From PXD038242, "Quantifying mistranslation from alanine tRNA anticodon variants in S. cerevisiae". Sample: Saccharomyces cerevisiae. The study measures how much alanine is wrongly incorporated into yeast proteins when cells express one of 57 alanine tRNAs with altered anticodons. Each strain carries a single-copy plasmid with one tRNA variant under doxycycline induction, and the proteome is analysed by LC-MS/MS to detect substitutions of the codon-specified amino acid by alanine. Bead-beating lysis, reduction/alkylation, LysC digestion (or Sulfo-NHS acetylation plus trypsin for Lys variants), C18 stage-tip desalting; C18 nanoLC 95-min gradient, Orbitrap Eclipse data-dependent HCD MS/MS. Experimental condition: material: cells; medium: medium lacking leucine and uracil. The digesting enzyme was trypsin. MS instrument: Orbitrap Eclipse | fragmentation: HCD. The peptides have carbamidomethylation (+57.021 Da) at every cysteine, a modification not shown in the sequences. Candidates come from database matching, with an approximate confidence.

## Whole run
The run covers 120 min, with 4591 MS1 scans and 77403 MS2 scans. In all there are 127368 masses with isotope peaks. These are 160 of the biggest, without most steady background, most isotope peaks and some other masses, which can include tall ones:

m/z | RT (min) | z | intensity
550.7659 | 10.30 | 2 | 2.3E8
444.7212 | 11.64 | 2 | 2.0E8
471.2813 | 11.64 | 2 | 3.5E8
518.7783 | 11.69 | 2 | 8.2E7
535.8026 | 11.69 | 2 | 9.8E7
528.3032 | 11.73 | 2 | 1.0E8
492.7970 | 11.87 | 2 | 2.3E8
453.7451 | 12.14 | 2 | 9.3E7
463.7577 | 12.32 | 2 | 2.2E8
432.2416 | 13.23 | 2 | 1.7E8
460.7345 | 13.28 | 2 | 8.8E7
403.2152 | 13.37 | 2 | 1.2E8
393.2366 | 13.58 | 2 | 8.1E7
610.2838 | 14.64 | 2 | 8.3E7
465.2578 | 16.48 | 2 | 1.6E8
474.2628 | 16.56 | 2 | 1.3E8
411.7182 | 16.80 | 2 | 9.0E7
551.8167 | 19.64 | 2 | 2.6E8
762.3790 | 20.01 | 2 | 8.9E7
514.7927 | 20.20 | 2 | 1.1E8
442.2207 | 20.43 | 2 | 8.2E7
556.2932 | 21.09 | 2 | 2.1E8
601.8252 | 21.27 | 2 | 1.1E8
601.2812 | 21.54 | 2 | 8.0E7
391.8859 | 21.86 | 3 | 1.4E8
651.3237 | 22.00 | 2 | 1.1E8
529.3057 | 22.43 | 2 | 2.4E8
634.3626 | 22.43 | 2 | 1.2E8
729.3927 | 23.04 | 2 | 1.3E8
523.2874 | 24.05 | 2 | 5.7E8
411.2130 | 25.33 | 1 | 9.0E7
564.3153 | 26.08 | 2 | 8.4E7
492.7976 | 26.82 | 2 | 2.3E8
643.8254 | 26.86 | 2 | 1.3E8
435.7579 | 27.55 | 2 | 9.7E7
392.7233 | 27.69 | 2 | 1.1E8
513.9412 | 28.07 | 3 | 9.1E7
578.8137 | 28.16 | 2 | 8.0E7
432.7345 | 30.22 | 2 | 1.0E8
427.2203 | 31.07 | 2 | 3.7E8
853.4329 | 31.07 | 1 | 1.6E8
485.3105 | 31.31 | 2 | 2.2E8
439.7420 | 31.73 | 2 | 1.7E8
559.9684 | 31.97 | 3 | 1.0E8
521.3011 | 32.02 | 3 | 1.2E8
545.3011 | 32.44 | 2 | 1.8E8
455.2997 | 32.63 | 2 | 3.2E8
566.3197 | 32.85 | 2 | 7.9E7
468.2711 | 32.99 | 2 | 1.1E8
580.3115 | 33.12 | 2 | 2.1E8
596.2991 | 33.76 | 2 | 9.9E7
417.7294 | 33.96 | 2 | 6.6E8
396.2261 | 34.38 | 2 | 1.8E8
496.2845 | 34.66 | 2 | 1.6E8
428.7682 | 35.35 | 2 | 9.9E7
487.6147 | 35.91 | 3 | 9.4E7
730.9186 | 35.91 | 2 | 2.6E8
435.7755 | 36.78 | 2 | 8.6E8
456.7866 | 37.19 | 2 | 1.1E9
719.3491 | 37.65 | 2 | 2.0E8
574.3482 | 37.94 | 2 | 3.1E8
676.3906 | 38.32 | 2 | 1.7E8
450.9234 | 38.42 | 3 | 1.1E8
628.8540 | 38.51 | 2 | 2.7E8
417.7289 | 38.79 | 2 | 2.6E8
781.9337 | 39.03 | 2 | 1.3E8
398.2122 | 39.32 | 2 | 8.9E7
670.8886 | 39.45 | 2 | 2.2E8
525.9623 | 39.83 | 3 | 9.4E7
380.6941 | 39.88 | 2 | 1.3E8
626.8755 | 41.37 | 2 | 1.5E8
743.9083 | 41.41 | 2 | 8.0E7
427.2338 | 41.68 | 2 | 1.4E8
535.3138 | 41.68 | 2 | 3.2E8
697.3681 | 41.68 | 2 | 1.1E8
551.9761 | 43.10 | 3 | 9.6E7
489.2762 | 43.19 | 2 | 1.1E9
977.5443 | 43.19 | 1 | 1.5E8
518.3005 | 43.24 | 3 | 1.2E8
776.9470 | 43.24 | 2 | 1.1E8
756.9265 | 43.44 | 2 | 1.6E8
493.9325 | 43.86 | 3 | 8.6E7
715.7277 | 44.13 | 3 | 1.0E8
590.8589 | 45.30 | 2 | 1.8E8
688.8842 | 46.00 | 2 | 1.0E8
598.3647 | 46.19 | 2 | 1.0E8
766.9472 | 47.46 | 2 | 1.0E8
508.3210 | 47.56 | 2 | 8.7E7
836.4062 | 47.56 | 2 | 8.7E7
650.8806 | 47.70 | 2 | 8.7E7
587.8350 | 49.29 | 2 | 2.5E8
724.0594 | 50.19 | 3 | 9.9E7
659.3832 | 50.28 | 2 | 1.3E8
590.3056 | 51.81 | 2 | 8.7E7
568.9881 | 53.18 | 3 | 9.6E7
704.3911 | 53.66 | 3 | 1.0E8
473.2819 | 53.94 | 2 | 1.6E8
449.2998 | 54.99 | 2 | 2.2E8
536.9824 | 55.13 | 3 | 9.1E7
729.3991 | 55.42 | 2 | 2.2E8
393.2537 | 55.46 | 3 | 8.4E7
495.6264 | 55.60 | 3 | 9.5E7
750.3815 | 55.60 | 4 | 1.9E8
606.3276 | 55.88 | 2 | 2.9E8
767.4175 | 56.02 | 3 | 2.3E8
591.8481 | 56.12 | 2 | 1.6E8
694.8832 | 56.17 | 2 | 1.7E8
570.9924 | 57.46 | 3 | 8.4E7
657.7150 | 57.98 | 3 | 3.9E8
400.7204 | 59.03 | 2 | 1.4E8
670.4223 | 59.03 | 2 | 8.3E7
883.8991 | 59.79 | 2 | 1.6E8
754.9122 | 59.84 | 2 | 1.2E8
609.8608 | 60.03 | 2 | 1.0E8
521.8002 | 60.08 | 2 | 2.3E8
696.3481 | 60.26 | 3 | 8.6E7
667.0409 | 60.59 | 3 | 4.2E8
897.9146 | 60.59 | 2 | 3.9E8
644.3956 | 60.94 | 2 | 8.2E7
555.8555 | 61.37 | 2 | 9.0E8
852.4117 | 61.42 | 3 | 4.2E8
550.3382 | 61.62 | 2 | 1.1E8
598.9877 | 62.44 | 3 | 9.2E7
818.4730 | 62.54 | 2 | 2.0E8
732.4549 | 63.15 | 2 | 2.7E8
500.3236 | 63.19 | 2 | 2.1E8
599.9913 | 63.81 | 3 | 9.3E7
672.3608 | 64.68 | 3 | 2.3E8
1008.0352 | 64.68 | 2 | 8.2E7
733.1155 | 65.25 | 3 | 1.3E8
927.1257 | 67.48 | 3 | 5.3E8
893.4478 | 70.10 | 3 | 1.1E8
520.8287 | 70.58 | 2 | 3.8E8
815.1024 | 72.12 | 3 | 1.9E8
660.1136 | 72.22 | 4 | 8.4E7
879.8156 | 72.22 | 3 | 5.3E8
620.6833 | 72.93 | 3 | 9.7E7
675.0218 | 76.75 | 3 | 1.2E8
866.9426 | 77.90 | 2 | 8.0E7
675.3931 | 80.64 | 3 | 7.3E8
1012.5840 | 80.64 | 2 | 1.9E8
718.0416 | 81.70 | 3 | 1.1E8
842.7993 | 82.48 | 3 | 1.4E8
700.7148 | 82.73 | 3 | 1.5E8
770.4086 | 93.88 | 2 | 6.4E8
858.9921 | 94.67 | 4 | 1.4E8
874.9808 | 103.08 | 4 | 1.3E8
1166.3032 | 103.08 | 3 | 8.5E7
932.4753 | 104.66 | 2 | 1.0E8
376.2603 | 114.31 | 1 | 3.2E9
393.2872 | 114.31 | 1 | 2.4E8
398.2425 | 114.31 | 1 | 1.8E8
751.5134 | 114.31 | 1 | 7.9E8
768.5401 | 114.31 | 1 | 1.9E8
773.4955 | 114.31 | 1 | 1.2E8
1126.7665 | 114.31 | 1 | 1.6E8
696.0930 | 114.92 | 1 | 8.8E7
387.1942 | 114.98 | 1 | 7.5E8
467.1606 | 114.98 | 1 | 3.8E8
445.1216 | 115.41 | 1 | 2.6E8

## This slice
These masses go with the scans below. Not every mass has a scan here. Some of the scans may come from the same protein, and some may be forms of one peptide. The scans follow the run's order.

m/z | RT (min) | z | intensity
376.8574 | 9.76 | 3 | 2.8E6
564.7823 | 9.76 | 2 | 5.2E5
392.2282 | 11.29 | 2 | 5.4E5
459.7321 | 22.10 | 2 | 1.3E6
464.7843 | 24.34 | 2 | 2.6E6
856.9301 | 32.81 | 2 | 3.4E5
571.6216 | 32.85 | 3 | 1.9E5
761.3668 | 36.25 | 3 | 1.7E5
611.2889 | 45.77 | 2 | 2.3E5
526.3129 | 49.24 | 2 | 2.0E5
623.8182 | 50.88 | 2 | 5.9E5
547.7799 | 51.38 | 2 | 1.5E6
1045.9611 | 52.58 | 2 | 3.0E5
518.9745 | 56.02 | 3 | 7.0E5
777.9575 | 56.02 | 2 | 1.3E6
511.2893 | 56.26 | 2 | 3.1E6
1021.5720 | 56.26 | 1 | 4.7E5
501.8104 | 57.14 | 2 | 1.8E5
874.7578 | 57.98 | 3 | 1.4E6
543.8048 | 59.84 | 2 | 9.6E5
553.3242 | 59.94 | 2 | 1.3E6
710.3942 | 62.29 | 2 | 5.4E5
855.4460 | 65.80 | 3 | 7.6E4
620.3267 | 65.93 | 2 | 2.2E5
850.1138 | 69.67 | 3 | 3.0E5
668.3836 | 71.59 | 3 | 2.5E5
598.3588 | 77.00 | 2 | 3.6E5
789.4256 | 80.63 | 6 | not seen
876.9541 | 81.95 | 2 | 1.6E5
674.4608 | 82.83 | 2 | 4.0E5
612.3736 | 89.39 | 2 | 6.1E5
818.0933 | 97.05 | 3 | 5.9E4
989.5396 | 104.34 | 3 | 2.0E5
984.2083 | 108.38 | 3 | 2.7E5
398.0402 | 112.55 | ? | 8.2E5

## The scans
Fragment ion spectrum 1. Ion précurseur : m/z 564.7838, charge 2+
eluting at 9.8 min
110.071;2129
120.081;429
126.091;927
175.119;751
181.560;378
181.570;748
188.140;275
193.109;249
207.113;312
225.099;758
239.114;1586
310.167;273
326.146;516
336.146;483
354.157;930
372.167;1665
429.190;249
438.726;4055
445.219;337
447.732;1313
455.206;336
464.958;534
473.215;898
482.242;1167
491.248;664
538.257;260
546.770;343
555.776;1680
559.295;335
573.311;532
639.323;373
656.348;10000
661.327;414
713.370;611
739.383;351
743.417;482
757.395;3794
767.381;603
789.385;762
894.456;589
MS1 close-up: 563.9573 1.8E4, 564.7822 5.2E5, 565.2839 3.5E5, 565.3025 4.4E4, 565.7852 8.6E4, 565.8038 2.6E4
Fragment ions:
  656.348 y5
  438.726 y7-H2O 2+
  757.395 y6
  110.071 imm H
  555.776 prec-H2O 2+
  372.167 b3
  239.114 internal-HT
  447.732 y7 2+
  482.242 y8-H2O 2+
  354.157 b3-H2O
  473.215 b4
  225.099 internal-SH
  175.119 y1
  491.248 y8 2+
  894.456 y7
  326.146 internal-SHT
  120.081 imm F
  639.323 y5-NH3
  739.383 y6-H2O
  445.219 a4
  455.206 b4-H2O
  559.295 y4
  207.113 a2
Putative peptide: FSHTPQQQR
Posterior probability: 0.99

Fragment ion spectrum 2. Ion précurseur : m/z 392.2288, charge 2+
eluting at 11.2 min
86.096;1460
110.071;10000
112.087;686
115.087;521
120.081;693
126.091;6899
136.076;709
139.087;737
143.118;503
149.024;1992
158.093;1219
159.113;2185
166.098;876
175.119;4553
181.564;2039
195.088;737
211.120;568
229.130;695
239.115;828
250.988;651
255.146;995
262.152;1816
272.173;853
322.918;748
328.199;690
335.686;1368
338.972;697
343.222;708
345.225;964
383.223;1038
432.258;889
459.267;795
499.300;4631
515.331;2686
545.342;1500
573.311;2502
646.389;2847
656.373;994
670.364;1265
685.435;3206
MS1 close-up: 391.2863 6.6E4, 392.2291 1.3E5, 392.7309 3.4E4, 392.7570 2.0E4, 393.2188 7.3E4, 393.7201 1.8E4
Fragment ions:
  110.071 imm H
  175.119 y1
  646.389 y6
  545.342 y5
  86.096 imm L/I
  158.093 y1-NH3
  383.223 prec-H2O 2+
  345.225 y3
  432.258 y4
  239.115 b2
  229.130 y2-NH3
  328.199 y3-NH3
  112.087 imm R-NH3
  211.120 a2
Putative peptide: HTISVAR
Posterior probability: 0.98

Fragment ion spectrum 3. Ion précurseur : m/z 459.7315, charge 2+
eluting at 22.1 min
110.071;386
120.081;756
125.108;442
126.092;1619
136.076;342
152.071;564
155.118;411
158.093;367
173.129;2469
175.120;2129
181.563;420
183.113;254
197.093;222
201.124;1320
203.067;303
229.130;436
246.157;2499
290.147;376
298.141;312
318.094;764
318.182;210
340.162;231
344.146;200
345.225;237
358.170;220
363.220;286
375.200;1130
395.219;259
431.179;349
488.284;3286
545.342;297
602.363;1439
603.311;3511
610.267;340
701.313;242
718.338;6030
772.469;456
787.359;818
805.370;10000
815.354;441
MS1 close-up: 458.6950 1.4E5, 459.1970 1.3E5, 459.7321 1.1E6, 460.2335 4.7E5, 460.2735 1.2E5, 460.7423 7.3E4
Fragment ions:
  805.370 y7
  718.338 y6
  603.311 y5
  488.284 y4
  246.157 y2
  173.129 a2
  175.120 y1
  201.124 b2
  375.200 y3
  787.359 y7-H2O
  318.094 internal-SDD
  229.130 y2-NH3
  158.093 y1-NH3
  431.179 b4
  298.141 b3-H2O
  203.067 internal-SD
  183.113 b2-H2O
  701.313 y6-NH3
  358.170 y3-NH3
  344.146 internal-DDL
Putative peptide: LSDDLEAR
Posterior probability: 0.99

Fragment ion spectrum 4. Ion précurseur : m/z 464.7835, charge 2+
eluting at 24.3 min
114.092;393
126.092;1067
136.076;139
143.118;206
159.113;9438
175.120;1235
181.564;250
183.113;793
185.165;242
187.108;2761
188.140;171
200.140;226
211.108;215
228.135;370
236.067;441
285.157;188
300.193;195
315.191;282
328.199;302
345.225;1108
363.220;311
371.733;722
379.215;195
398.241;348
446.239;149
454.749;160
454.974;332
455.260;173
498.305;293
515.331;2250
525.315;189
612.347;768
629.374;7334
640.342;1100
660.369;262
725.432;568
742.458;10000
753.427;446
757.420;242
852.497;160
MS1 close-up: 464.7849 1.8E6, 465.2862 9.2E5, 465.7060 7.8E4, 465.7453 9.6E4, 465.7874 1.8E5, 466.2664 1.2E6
Fragment ions:
  742.458 y5
  159.113 a2
  187.108 b2
  175.120 y1
  345.225 y2
  126.092 imm K(ac)-NH3
  371.733 y5 2+
  725.432 y5-NH3
  228.135 internal-NL
  398.241 internal-K[Acetyl]NL
  363.220 y5-NH3 2+
  328.199 y2-NH3
  200.140 internal-NL-CO
  143.118 imm K(ac)
  285.157 internal-K[Acetyl]N
Putative peptide: SVK[Acetyl]NLK[Acetyl]R
Posterior probability: 0.85

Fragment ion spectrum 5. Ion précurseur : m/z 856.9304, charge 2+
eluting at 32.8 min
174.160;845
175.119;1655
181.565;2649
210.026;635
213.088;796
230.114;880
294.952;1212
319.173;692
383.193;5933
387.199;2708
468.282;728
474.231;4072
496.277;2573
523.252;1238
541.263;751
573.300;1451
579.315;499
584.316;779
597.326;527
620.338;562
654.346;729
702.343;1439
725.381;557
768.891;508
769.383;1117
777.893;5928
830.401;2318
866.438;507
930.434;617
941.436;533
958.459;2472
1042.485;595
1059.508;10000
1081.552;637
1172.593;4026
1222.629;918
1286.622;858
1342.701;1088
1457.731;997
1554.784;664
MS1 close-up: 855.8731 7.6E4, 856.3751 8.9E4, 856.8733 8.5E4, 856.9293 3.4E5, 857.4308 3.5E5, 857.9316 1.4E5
Fragment ions:
  1059.508 y9
  383.193 internal-PDK[Acetyl]
  777.893 y13 2+
  474.231 y4
  1172.593 y10
  387.199 y3
  496.277 internal-PDK[Acetyl]I
  958.459 y8
  830.401 y7
  175.119 y1
  573.300 y5
  702.343 y6
  523.252 b5-H2O
  769.383 y13-NH3 2+
  1342.701 y11
  1457.731 y12
  230.114 internal-TQ
  213.088 internal-PD
  541.263 b5
  654.346 b6
  1554.784 y13
  1042.485 y9-NH3
  725.381 internal-PDK[Acetyl]ITQ
  941.436 y8-NH3
  597.326 internal-PDK[Acetyl]IT
  768.891 y13-H2O 2+
Putative peptide: SAPDK[Acetyl]ITQQEVSPDR
Posterior probability: 0.99

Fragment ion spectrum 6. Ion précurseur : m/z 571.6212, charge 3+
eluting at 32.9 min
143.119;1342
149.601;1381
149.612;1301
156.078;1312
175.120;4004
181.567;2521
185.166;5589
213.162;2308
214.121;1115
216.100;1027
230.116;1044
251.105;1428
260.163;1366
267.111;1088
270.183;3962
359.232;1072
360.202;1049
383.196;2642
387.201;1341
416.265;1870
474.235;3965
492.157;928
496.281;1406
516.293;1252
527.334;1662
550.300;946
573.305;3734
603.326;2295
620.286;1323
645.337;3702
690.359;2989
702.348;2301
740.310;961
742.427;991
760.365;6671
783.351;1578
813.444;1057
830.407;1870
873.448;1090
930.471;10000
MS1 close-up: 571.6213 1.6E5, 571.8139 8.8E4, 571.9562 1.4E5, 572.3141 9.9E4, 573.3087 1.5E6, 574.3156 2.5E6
The same neutral mass as scan 5, at another charge and at about the same time. Recurring here: scan 5's y1, y3, y4, y5, y6 and y7.
Fragment ions:
  175.120 y1
  474.235 y4
  573.305 y5
  702.348 y6
  830.407 y7
  143.119 imm K(ac)
  387.201 y3
Putative peptide: SAPDK[Acetyl]ITQQEVSPDR
Posterior probability: 0.85
Could also be: [Acetyl]-SAPDKITQQEVSPDR (0.05)
These differ only in where the modification sits.

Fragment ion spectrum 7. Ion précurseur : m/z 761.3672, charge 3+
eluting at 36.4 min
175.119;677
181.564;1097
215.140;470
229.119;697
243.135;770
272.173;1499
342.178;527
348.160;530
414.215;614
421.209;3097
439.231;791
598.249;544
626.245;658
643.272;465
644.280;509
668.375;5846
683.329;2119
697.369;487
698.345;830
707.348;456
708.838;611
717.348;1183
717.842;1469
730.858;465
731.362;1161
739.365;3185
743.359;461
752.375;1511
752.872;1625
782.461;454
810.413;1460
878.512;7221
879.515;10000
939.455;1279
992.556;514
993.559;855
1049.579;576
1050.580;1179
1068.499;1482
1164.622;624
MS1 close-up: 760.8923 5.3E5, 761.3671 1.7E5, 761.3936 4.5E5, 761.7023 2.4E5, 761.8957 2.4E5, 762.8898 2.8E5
Fragment ions:
  1068.499 y9
  810.413 y7
  939.455 y8
  439.231 y3
  243.135 b2
  175.119 y1
  215.140 a2
Putative peptide: IEAASEPTASSK[Acetyl]EEGSNITYR
Posterior probability: 0.90

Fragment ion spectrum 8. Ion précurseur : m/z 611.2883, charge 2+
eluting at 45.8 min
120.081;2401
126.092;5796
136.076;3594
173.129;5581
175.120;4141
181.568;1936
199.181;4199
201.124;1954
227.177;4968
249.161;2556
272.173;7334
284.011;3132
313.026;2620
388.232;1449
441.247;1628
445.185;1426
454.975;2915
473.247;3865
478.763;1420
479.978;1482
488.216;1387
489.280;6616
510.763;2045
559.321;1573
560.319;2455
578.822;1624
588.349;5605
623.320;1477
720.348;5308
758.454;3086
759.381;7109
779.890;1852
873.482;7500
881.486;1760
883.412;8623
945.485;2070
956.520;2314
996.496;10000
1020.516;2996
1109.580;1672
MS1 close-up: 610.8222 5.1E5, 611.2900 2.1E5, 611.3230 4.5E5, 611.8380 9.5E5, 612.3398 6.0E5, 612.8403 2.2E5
Fragment ions:
  272.173 y2
  759.381 y6
  175.120 y1
  120.081 imm F
  445.185 b6-H2O
Putative peptide: GSGGGFPFQDPR
Posterior probability: 0.80

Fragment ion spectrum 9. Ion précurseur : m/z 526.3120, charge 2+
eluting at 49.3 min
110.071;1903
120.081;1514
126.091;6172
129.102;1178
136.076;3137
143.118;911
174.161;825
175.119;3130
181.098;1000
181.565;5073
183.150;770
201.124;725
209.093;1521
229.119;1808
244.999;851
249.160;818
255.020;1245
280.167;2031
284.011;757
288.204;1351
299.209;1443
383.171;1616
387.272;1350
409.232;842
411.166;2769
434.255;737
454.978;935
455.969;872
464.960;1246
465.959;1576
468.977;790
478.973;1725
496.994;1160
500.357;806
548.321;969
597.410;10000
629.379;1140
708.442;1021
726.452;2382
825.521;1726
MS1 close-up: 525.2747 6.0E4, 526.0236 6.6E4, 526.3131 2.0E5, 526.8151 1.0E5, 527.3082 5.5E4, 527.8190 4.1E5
Fragment ions:
  597.410 y5
  175.119 y1
  726.452 y6
  825.521 y7
  209.093 b2-H2O
  299.209 y5 2+
  288.204 y2
  387.272 y3
  708.442 y6-H2O
  500.357 y4
Putative peptide: EPVEPIVLR
Posterior probability: 0.99

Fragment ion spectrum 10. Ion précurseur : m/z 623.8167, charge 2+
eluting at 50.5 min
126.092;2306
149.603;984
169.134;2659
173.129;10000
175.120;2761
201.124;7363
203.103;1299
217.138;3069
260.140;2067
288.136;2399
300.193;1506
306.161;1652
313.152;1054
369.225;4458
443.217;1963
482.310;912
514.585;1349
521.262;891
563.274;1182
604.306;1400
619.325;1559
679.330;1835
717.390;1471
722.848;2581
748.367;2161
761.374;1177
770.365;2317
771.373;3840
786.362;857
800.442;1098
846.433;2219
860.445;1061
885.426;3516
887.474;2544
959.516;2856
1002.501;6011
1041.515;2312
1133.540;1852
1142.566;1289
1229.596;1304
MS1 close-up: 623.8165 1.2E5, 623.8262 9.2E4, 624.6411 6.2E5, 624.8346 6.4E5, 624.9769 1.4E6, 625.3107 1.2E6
Fragment ions:
  1002.501 y9
  369.225 y3
  217.138 a2
  175.120 y1
  887.474 y8
  1133.540 y10
  800.442 y7
  482.310 y4
Putative peptide: IMDSGNFLPPR
Posterior probability: 0.99

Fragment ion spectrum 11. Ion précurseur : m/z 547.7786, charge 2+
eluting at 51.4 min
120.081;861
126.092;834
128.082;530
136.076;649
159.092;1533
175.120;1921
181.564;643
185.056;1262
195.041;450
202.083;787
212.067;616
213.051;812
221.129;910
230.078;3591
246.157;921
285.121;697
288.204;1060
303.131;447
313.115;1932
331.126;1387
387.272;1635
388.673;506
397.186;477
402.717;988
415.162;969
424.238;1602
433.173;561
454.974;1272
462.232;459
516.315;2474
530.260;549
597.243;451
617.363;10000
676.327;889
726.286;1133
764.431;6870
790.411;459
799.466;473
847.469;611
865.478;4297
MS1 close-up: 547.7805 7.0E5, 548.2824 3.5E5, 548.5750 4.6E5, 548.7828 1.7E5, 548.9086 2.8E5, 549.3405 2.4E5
Fragment ions:
  617.363 y5
  764.431 y6
  865.478 y7
  230.078 b2
  516.315 y4
  313.115 b3-H2O
  175.120 y1
  387.272 y3
  424.238 y7-H2O 2+
  331.126 b3
  288.204 y2
  120.081 imm F
  213.051 b2-NH3
  202.083 a2
  212.067 b2-H2O
  847.469 y7-H2O
  303.131 a3
Putative peptide: DNTFTEVLR
Posterior probability: 0.99

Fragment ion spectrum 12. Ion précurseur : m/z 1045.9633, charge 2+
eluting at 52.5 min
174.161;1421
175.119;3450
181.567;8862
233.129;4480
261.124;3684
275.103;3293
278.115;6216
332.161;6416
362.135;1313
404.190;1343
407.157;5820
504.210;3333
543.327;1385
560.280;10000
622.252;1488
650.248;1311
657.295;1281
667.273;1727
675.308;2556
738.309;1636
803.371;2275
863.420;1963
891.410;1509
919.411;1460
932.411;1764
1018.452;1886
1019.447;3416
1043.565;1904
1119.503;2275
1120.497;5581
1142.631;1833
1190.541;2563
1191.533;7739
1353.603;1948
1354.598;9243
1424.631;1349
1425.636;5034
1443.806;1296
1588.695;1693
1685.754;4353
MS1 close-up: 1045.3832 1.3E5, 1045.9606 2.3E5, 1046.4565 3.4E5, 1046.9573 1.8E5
Fragment ions:
  560.280 y5
  332.161 internal-PYA
  407.157 b3
  175.119 y1
  504.210 b4
  275.103 b2-H2O
  1190.541 y11
  1119.503 y10
  1353.603 y12
  1018.452 y9
  667.273 b5
  738.309 b6
  1424.631 y13
  404.190 y3
  650.248 b5-NH3
  657.295 y6-NH3
Putative peptide: [Acetyl]-SYNPYAYATSEQNGVNDR
Posterior probability: 0.99

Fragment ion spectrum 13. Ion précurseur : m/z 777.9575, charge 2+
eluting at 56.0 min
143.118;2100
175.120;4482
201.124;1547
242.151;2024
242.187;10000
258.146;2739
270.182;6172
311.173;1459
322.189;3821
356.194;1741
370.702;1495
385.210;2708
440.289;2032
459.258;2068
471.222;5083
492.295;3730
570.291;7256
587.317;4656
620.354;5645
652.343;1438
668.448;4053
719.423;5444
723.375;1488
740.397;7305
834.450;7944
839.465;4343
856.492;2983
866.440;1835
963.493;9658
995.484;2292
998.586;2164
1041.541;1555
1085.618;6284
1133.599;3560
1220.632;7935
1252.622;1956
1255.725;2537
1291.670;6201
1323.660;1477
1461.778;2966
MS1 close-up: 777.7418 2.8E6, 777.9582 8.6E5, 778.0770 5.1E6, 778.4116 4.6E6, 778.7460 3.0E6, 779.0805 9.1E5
Fragment ions:
  1085.618 y8
  175.120 y1
  668.448 y5
  1255.725 y9
  998.586 y7
  143.118 imm K(ac)
  201.124 b2
Putative peptide: SLVK[Acetyl]SCK[Acetyl]PLK[Acetyl]LR
Posterior probability: 0.40

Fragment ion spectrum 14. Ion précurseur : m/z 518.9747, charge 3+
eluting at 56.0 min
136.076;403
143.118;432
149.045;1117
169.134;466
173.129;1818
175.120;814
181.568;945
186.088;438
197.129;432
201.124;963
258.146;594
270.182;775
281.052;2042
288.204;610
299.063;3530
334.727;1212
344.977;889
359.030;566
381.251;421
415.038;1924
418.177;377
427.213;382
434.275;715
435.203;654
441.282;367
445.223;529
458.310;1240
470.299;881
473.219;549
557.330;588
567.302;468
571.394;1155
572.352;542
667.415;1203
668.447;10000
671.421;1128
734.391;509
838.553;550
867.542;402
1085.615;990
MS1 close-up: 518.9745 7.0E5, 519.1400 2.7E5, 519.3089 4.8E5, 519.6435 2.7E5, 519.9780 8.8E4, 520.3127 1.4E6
Fragment ions:
  668.447 y5
  173.129 a2
  458.310 y3
  334.727 y5 2+
  571.394 y4
  1085.615 y8
  201.124 b2
  470.299 b4
  175.120 y1
  270.182 internal-VK[Acetyl]
  288.204 y2
  258.146 internal-K[Acetyl]S
  557.330 b5
  838.553 y6
  143.118 imm K(ac)
  381.251 internal-K[Acetyl]PL
  418.177 internal-K[Acetyl]SC
  441.282 y3-NH3
Putative peptide: SLVK[Acetyl]SCK[Acetyl]PLK[Acetyl]LR
Posterior probability: 0.90

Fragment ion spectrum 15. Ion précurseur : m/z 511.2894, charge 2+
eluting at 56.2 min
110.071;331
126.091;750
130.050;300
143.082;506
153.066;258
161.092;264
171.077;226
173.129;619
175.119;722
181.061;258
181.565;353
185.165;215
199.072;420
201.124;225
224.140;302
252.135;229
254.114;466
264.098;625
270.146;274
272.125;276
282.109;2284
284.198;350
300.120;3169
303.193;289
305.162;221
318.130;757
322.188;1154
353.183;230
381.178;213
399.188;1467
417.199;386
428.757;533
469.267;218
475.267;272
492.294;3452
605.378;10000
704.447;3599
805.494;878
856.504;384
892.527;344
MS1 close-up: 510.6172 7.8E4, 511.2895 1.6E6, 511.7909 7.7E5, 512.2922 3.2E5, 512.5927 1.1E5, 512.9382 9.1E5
Fragment ions:
  605.378 y4
  704.447 y5
  492.294 y3
  300.120 b3-H2O
  399.188 b4-H2O
  322.188 y2
  805.494 y6
  318.130 b3
  126.091 imm K(ac)-NH3
  175.119 y1
  173.129 internal-TV-CO
  199.072 b2-H2O
  417.199 b4
  284.198 internal-IK[Acetyl]
  892.527 y7
  130.050 b1
  303.193 y4 2+
  475.267 y3-NH3
  201.124 internal-TV
  305.162 y2-NH3
Putative peptide: [Acetyl]-SSTVIK[Acetyl]FR
Posterior probability: 0.99

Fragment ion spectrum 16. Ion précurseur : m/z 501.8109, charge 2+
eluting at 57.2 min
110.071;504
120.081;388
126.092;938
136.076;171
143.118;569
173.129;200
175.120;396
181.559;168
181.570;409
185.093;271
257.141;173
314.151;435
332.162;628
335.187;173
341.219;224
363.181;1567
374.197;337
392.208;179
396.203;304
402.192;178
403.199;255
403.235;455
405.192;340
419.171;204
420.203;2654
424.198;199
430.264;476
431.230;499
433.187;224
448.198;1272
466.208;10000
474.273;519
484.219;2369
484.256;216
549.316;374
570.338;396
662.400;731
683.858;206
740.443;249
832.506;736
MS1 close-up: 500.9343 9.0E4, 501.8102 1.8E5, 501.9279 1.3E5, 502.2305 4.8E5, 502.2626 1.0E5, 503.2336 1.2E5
Fragment ions:
  126.092 imm K(ac)-NH3
  832.506 y6
  662.400 y5
  143.118 a2
  175.120 y1
  120.081 imm F
  549.316 y4
  341.219 b3
Putative peptide: GIK[Acetyl]LQFVR
Posterior probability: 0.90

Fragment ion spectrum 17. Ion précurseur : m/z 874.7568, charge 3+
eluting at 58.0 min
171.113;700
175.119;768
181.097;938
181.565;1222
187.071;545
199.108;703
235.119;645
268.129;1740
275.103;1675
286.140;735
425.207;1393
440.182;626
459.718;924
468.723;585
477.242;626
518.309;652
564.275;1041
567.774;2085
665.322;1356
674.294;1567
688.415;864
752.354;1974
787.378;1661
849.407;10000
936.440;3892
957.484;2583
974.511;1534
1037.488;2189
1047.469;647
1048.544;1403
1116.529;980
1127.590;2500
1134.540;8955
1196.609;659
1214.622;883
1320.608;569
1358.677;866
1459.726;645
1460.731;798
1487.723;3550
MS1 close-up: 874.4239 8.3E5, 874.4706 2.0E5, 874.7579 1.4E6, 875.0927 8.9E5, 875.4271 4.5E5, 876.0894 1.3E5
Fragment ions: -
Putative peptide: none found

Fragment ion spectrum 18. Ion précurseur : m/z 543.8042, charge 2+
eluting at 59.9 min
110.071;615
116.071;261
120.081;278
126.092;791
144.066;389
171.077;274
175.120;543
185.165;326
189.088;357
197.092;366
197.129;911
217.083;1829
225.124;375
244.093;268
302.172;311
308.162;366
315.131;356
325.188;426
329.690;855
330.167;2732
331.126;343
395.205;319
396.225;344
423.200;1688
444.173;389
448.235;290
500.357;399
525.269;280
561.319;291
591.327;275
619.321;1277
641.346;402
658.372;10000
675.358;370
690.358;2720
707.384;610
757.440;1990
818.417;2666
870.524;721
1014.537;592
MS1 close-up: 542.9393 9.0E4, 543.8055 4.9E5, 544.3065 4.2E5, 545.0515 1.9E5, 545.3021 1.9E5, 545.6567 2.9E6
Fragment ions:
  658.372 y5
  330.167 b3
  757.440 y6
  217.083 b2
  197.129 internal-VP
  329.690 y5 2+
  870.524 y7
  175.120 y1
  641.346 y5-NH3
  189.088 a2
  302.172 a3
  561.319 y4
  448.235 y3
Putative peptide: TDIVPLCLR
Posterior probability: 0.99

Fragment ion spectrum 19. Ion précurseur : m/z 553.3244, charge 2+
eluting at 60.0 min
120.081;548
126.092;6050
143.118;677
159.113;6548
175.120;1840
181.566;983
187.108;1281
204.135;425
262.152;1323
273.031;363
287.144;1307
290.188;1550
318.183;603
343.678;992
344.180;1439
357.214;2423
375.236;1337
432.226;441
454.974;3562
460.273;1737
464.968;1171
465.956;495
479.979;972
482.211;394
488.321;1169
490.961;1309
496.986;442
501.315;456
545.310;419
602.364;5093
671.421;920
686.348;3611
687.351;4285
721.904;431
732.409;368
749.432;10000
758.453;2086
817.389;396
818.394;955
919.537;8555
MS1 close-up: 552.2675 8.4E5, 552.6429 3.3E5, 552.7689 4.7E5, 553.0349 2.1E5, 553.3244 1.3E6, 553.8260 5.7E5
Fragment ions:
  749.432 y6
  919.537 y7
  159.113 a2
  126.092 imm K(ac)-NH3
  602.364 y5
  357.214 b3
  175.120 y1
  460.273 y7 2+
  290.188 internal-K[Acetyl]F-CO
  375.236 y3
  262.152 y2
  187.108 b2
  488.321 y4
  143.118 imm K(ac)
  318.183 internal-K[Acetyl]F
  120.081 imm F
  432.226 internal-K[Acetyl]FN
  545.310 internal-K[Acetyl]FNL
  732.409 y6-NH3
Putative peptide: SVK[Acetyl]FNLLSR
Posterior probability: 0.99

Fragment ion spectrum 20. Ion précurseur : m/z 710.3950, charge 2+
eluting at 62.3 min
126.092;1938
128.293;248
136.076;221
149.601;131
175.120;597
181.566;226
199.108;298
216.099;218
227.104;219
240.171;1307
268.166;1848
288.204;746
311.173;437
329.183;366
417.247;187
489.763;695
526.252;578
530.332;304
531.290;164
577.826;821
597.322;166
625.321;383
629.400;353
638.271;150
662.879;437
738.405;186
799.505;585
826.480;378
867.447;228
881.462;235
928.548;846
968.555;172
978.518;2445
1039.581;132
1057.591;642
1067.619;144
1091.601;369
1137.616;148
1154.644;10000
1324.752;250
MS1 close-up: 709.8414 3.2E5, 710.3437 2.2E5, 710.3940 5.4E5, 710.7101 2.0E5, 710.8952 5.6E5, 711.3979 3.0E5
Fragment ions:
  978.518 y7
  126.092 imm K(ac)-NH3
  489.763 y7 2+
  175.120 y1
  311.173 b3-H2O
  1091.601 y8
  329.183 b3
  881.462 y6
  597.322 y4
Putative peptide: ISQLPK[Acetyl]NFFQR
Posterior probability: 0.99

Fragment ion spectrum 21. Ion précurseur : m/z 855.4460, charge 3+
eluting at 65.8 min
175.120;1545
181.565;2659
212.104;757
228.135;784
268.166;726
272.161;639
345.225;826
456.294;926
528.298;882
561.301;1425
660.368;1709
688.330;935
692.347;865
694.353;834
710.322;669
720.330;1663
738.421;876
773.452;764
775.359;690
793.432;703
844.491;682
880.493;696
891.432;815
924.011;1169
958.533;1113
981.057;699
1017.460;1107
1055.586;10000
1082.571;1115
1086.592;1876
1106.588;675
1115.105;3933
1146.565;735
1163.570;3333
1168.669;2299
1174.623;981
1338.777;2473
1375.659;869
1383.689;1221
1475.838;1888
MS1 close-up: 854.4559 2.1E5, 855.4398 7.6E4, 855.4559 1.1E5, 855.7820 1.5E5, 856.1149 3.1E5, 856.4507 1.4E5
Fragment ions:
  1055.586 y9
  1115.105 y21 2+
  1338.777 y12
  1168.669 y10
  1475.838 y13
  1086.592 y20 2+
  660.368 y5
  175.120 y1
  561.301 y4
  924.011 y17 2+
  958.533 y8
  528.298 y9 2+
  738.421 y13 2+
  228.135 internal-QV
  773.452 y6
  212.104 internal-PN
  880.493 y16 2+
  844.491 y7
  1106.588 y21-NH3 2+
Putative peptide: STM[Oxidation]GPDLSGQVHGIIPNALVSK[Acetyl]ER
Posterior probability: 0.99

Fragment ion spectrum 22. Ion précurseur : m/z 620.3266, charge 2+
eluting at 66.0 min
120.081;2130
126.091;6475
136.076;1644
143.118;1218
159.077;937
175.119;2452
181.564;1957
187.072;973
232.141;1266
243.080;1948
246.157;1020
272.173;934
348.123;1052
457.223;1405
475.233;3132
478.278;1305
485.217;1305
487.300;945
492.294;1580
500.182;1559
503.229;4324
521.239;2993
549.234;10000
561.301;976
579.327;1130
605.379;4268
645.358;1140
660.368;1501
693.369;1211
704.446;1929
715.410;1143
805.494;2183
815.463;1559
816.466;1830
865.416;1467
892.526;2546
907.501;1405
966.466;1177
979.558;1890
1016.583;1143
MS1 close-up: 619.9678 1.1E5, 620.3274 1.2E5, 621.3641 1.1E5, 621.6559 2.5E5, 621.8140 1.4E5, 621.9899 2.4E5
Compared with scan 15, this peptide measures about 218.07 Da heavier. Recurring here: scan 15's y1, y3, y4, y5, y6 and y7. Shifted by that mass: that scan's b1 to 348.123 (b3 here).
Fragment ions:
  126.091 imm K(ac)-NH3
  605.379 y4
  892.526 y7
  175.119 y1
  805.494 y6
  120.081 imm F
  243.080 b2-H2O
  704.446 y5
  979.558 y8
  492.294 y3
  143.118 imm K(ac)
  348.123 b3
Putative peptide: [Acetyl]-SMSSTVIK[Acetyl]FR
Posterior probability: 0.99

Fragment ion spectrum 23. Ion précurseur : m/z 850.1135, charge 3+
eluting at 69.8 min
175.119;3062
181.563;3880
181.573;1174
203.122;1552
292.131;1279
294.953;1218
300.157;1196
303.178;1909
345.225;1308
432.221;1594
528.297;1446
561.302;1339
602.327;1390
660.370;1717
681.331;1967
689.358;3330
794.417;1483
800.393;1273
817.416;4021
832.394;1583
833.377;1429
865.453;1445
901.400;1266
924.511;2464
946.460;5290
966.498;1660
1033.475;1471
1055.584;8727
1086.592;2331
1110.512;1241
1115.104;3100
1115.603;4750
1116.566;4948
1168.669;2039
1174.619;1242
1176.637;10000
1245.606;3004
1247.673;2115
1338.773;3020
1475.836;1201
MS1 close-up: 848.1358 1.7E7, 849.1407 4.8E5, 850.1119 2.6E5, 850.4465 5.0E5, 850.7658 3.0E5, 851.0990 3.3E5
Compared with scan 21, the neutral mass is about 16.00 Da lighter. Shared peaks include scan 21's y5, y9, y9 2+, y10, y12, y13, y20 2+ and y21 2+.
Fragment ions:
  1055.584 y9
  1115.603 y21 2+ iso1
  1115.104 y21 2+
  175.119 y1
  1338.773 y12
  1086.592 y20 2+
  1168.669 y10
  660.370 y5
  528.297 y9 2+
  561.302 y4
  292.131 a3
  1475.836 y13
Putative peptide: STMGPDLSGQVHGIIPNALVSK[Acetyl]ER
Posterior probability: 0.90

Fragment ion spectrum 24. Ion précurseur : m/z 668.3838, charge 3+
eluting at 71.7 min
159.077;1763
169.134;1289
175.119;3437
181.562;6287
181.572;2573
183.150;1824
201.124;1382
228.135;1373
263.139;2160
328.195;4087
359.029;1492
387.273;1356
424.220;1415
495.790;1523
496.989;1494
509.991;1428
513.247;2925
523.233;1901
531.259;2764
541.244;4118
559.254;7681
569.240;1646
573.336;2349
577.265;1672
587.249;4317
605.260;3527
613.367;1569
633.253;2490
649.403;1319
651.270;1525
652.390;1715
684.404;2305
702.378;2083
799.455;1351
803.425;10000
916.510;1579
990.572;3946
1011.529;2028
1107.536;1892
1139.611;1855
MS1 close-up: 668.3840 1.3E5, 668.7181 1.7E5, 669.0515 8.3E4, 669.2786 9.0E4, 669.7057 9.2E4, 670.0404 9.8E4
Fragment ions:
  803.425 y7
  990.572 b9
  175.119 y1
  573.336 y5
  702.378 y6
  916.510 y8
  495.790 b9 2+
  387.273 y3
  649.403 b6
Putative peptide: LLTHLAINNPITEADVLR
Posterior probability: 0.90

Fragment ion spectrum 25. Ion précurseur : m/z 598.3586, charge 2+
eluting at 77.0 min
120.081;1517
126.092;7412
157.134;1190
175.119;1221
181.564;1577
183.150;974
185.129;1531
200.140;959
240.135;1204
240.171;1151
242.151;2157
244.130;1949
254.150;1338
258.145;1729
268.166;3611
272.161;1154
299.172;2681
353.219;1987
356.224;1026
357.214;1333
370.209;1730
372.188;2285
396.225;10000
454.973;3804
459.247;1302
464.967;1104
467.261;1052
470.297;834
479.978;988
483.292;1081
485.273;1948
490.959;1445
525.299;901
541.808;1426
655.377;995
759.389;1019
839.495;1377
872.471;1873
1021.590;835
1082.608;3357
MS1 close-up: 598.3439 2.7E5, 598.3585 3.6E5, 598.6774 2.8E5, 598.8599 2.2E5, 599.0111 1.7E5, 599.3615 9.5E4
Fragment ions:
  1082.608 y9
  485.273 y8 2+
  872.471 y7
  541.808 y9 2+
  175.119 y1
  1021.590 b9
Putative peptide: LLPGAHIYRR
Posterior probability: 0.70

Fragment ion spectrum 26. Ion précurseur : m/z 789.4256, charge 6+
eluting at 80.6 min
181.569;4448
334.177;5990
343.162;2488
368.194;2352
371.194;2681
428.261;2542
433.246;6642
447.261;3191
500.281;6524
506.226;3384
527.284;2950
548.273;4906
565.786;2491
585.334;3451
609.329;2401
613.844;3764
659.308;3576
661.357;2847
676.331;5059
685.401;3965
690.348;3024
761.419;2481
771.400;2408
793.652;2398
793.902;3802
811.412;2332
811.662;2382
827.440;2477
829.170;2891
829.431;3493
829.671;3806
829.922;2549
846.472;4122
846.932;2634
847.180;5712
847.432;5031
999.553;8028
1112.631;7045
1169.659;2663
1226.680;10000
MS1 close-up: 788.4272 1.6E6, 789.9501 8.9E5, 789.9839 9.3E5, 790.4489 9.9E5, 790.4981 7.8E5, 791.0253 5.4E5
Fragment ions: -
Putative peptide: unknown

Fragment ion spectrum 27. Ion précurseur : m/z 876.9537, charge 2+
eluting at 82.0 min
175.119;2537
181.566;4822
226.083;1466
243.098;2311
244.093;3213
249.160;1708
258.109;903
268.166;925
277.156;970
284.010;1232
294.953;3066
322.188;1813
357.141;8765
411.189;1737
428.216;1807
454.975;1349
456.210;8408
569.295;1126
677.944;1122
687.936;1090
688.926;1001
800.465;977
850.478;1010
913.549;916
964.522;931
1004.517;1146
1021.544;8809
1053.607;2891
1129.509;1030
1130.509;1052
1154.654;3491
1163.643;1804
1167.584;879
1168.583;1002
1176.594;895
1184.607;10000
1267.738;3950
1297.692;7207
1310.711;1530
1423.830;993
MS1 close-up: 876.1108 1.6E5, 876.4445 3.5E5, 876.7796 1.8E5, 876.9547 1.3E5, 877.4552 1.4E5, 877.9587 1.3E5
Fragment ions:
  1184.607 y10
  1021.544 y9
  357.141 b3
  456.210 b4
  1297.692 y11
  244.093 internal-EN
  175.119 y1
  243.098 b2
  322.188 y2
  428.216 a4
  249.160 internal-LY-CO
  226.083 internal-EN-H2O
  1004.517 y9-NH3
  569.295 b5
  850.478 y7
  1168.583 y10-NH3 iso1
  277.156 internal-LY
  964.522 y8
  1167.584 y10-NH3
Putative peptide: [Acetyl]-AENVLYGNSNTLIFR
Posterior probability: 0.85

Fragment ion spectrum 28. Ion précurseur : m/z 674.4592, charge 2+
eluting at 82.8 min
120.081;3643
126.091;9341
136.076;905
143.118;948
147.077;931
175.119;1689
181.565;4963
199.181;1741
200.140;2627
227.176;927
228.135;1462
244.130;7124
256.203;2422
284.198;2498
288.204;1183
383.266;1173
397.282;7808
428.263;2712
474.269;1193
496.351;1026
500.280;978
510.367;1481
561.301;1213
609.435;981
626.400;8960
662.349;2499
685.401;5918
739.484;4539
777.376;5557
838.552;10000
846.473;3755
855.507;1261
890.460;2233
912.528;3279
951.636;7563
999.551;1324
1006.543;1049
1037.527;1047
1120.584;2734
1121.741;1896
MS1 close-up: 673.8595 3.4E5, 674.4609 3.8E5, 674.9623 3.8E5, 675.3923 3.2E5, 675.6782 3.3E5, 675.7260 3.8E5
Fragment ions:
  838.552 y7
  126.091 imm K(ac)-NH3
  626.400 y5
  397.282 b3
  951.636 y8
  739.484 y6
  1121.741 y9
  199.181 a2
  175.119 y1
  510.367 b4
  288.204 y2
  383.266 internal-K[Acetyl]IV
  496.351 internal-LK[Acetyl]IV
  609.435 b5
  143.118 imm K(ac)
  227.176 b2
Putative peptide: LLK[Acetyl]IVLPAK[Acetyl]LR
Posterior probability: 0.90

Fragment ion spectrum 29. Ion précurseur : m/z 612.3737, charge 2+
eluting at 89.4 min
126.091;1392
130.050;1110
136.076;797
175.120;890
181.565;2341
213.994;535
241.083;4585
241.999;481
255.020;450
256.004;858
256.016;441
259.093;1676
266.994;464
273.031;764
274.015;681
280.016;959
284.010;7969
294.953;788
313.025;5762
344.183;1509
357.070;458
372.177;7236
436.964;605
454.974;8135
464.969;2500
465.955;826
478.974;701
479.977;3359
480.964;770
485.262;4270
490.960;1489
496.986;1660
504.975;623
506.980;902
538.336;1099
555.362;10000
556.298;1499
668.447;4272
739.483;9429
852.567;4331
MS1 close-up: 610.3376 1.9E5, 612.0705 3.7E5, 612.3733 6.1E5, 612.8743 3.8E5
Fragment ions:
  555.362 y4
  739.483 y6
  372.177 b3
  241.083 b2-H2O
  852.567 y7
  668.447 y5
  485.262 b4
  259.093 b2
  344.183 a3
  556.298 b5
  126.091 imm K(ac)-NH3
  130.050 b1
  538.336 y4-NH3
  175.120 y1
Putative peptide: [Acetyl]-SELLAIPLK[Acetyl]R
Posterior probability: 0.99

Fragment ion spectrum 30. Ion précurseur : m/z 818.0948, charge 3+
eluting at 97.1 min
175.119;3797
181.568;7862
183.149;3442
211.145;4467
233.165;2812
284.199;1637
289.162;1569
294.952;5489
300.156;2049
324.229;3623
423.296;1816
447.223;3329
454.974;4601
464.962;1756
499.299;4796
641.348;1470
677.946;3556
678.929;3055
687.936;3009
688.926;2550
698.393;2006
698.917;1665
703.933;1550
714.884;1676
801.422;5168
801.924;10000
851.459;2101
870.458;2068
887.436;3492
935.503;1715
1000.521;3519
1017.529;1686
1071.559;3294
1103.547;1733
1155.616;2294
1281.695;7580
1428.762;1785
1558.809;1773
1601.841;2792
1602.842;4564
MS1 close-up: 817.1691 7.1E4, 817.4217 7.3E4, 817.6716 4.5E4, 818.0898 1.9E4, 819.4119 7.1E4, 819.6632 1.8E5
Fragment ions:
  1281.695 y10
  175.119 y1
  1000.521 y7
  887.436 y6
  447.223 internal-FK[Acetyl]E
  1071.559 y8
  233.165 a2
  1428.762 y11
  714.884 y11 2+
  641.348 y10 2+
Putative peptide: LFDTTFK[Acetyl]EFPIAIFK[Acetyl]EHER
Posterior probability: 0.35

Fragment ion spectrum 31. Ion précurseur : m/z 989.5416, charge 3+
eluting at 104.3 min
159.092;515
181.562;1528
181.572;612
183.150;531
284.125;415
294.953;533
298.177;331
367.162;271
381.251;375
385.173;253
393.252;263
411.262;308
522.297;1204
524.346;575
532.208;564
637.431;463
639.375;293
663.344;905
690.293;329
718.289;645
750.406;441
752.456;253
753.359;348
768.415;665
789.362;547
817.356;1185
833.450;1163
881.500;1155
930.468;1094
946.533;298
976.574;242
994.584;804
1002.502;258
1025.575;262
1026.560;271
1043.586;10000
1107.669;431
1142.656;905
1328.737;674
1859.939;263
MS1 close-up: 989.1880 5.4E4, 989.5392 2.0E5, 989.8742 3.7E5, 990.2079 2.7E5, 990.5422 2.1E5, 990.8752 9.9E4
Fragment ions:
  1043.586 y9
  522.297 y9 2+
  833.450 y7
  881.500 b8
  930.468 y16 2+
  663.344 y6
  1142.656 y10
  994.584 b9
  1328.737 y11
  768.415 b7
  718.289 internal-PGETM[Oxidation]W
  524.346 internal-PISLI
  532.208 internal-PGETM[Oxidation]
  159.092 imm W
  637.431 internal-PISLIL
  750.406 b7-H2O
  1107.669 b10
  284.125 internal-PGE
  381.251 internal-PIK[Acetyl]
  298.177 internal-PIS
  411.262 internal-PISL
  946.533 y8
  1026.560 y9-NH3
  1859.939 y16
  1025.575 y9-H2O
  385.173 internal-PGET
  976.574 b9-H2O
Putative peptide: ELDPISLILIPGETM[Oxidation]WVPIK[Acetyl]SSK[Acetyl]SGR
Posterior probability: 0.35

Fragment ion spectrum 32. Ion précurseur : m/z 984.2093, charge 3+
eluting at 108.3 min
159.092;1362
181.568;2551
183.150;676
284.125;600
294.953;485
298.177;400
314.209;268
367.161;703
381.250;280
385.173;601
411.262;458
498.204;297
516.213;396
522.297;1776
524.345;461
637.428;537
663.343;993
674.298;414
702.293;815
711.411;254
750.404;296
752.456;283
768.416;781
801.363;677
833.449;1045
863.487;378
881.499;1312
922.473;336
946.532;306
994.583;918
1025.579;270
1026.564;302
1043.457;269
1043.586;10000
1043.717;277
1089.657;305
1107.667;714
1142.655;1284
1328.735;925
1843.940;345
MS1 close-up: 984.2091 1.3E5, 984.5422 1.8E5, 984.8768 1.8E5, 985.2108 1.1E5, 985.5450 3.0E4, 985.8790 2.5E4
Fragment ions:
  1043.586 y9
  522.297 y9 2+
  159.092 imm W
  881.499 b8
  1142.655 y10
  833.449 y7
  663.343 y6
  1328.735 y11
  994.583 b9
  702.293 internal-PGETMW
  768.416 b7
  1107.667 b10
  385.173 internal-PGET
  284.125 internal-PGE
  637.428 internal-PISLIL
  524.345 internal-PISLI
  411.262 internal-PISL
  298.177 internal-PIS
  516.213 internal-PGETM
  863.487 b8-H2O
  1843.940 y16
  922.473 y16 2+
  946.532 y8
  1089.657 b10-H2O
  1026.564 y9-NH3
  750.404 b7-H2O
  381.250 internal-PIK[Acetyl]
  1025.579 y9-H2O
  314.209 internal-ISL
Putative peptide: ELDPISLILIPGETMWVPIK[Acetyl]SSK[Acetyl]SGR
Posterior probability: 0.40

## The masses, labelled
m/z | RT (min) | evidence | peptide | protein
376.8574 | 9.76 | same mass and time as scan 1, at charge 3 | FSHTPQQQR | YIF1
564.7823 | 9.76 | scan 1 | FSHTPQQQR | YIF1
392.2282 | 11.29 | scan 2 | HTISVAR | VPS41
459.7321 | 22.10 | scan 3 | LSDDLEAR | CAF40
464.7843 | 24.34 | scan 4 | SVK[Acetyl]NLK[Acetyl]R | ZDS1
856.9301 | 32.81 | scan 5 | SAPDK[Acetyl]ITQQEVSPDR | FLC1
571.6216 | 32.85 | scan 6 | SAPDK[Acetyl]ITQQEVSPDR (site uncertain) | FLC1
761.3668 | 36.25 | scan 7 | IEAASEPTASSK[Acetyl]EEGSNITYR | VPS41
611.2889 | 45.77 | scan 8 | GSGGGFPFQDPR (uncertain) | YIF1, if the peptide is right
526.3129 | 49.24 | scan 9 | EPVEPIVLR | ZDS1
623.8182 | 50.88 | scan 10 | IMDSGNFLPPR | YIF1
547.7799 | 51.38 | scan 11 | DNTFTEVLR | CAF40
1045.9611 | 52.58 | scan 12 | [Acetyl]-SYNPYAYATSEQNGVNDR | YIF1
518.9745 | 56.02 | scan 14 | SLVK[Acetyl]SCK[Acetyl]PLK[Acetyl]LR | ELO1
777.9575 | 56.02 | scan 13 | SLVK[Acetyl]SCK[Acetyl]PLK[Acetyl]LR (only a guess) | ELO1, if the peptide is right
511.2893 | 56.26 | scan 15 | [Acetyl]-SSTVIK[Acetyl]FR | RPN13
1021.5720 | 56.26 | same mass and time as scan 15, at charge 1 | [Acetyl]-SSTVIK[Acetyl]FR | RPN13
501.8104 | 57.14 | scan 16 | GIK[Acetyl]LQFVR | TRM12
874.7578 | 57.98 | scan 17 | unknown | -
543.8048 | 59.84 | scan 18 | TDIVPLCLR | CAF40
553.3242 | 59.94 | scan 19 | SVK[Acetyl]FNLLSR | YIF1
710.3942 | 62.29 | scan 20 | ISQLPK[Acetyl]NFFQR | VPS41
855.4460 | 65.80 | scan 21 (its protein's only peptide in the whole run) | STM[Oxidation]GPDLSGQVHGIIPNALVSK[Acetyl]ER | YJL055W (rests on one peptide)
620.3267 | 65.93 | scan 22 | [Acetyl]-SMSSTVIK[Acetyl]FR | RPN13
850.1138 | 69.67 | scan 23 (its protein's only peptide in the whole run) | STMGPDLSGQVHGIIPNALVSK[Acetyl]ER | YJL055W (rests on one peptide)
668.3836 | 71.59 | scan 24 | LLTHLAINNPITEADVLR | TRM12
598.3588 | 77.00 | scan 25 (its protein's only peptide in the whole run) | LLPGAHIYRR (uncertain) | CIT3, if the peptide is right (rests on one peptide)
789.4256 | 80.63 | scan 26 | unknown | -
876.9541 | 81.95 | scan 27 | [Acetyl]-AENVLYGNSNTLIFR | FLC1
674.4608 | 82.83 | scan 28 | LLK[Acetyl]IVLPAK[Acetyl]LR | CAF40
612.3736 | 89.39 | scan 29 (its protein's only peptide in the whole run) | [Acetyl]-SELLAIPLK[Acetyl]R | RIM20 (rests on one peptide)
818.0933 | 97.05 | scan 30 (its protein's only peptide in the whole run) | LFDTTFK[Acetyl]EFPIAIFK[Acetyl]EHER (only a guess) | PEX7, if the peptide is right (rests on one peptide)
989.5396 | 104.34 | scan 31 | ELDPISLILIPGETM[Oxidation]WVPIK[Acetyl]SSK[Acetyl]SGR (only a guess) | RPN13, if the peptide is right
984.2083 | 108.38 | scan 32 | ELDPISLILIPGETMWVPIK[Acetyl]SSK[Acetyl]SGR (only a guess) | RPN13, if the peptide is right
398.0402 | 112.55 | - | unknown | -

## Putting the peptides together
- Scans 1, 10, 12 and 19: 4 peptides of Protein transport protein YIF1 (YIF1, P53845). These scans cover residues 2-28, 136-146 and 266-274 of its 314 residues. Scan 8 may belong here too.
- Scans 2, 7 and 20: 3 peptides of Vacuolar protein sorting-associated protein 41 (VPS41, P38959). These scans cover residues 106-116, 654-674 and 758-764 of its 992 residues.
- Scans 3, 11, 18 and 28: 4 peptides of Protein CAF40 (CAF40, P53829). These scans cover residues 245-253, 324-331 and 333-352 of its 373 residues.
- Scans 4 and 9: 2 peptides of Protein ZDS1 (ZDS1, P50111). These scans cover residues 43-49 and 633-641 of its 915 residues.
- Scans 5, 6 and 27: 2 peptides of Flavin carrier protein 1 (FLC1, Q08967). These scans cover residues 288-302 and 696-710 of its 793 residues.
- Scans 15 and 22: 2 peptides of 26S proteasome regulatory subunit RPN13 (RPN13, O13563). These scans cover residues 2-11 of its 156 residues. Scans 31 and 32 may belong here too.
- Scans 16 and 24: 2 peptides of tRNA wybutosine-synthesizing protein 2 (TRM12, Q04235). These scans cover residues 181-198 and 429-436 of its 462 residues.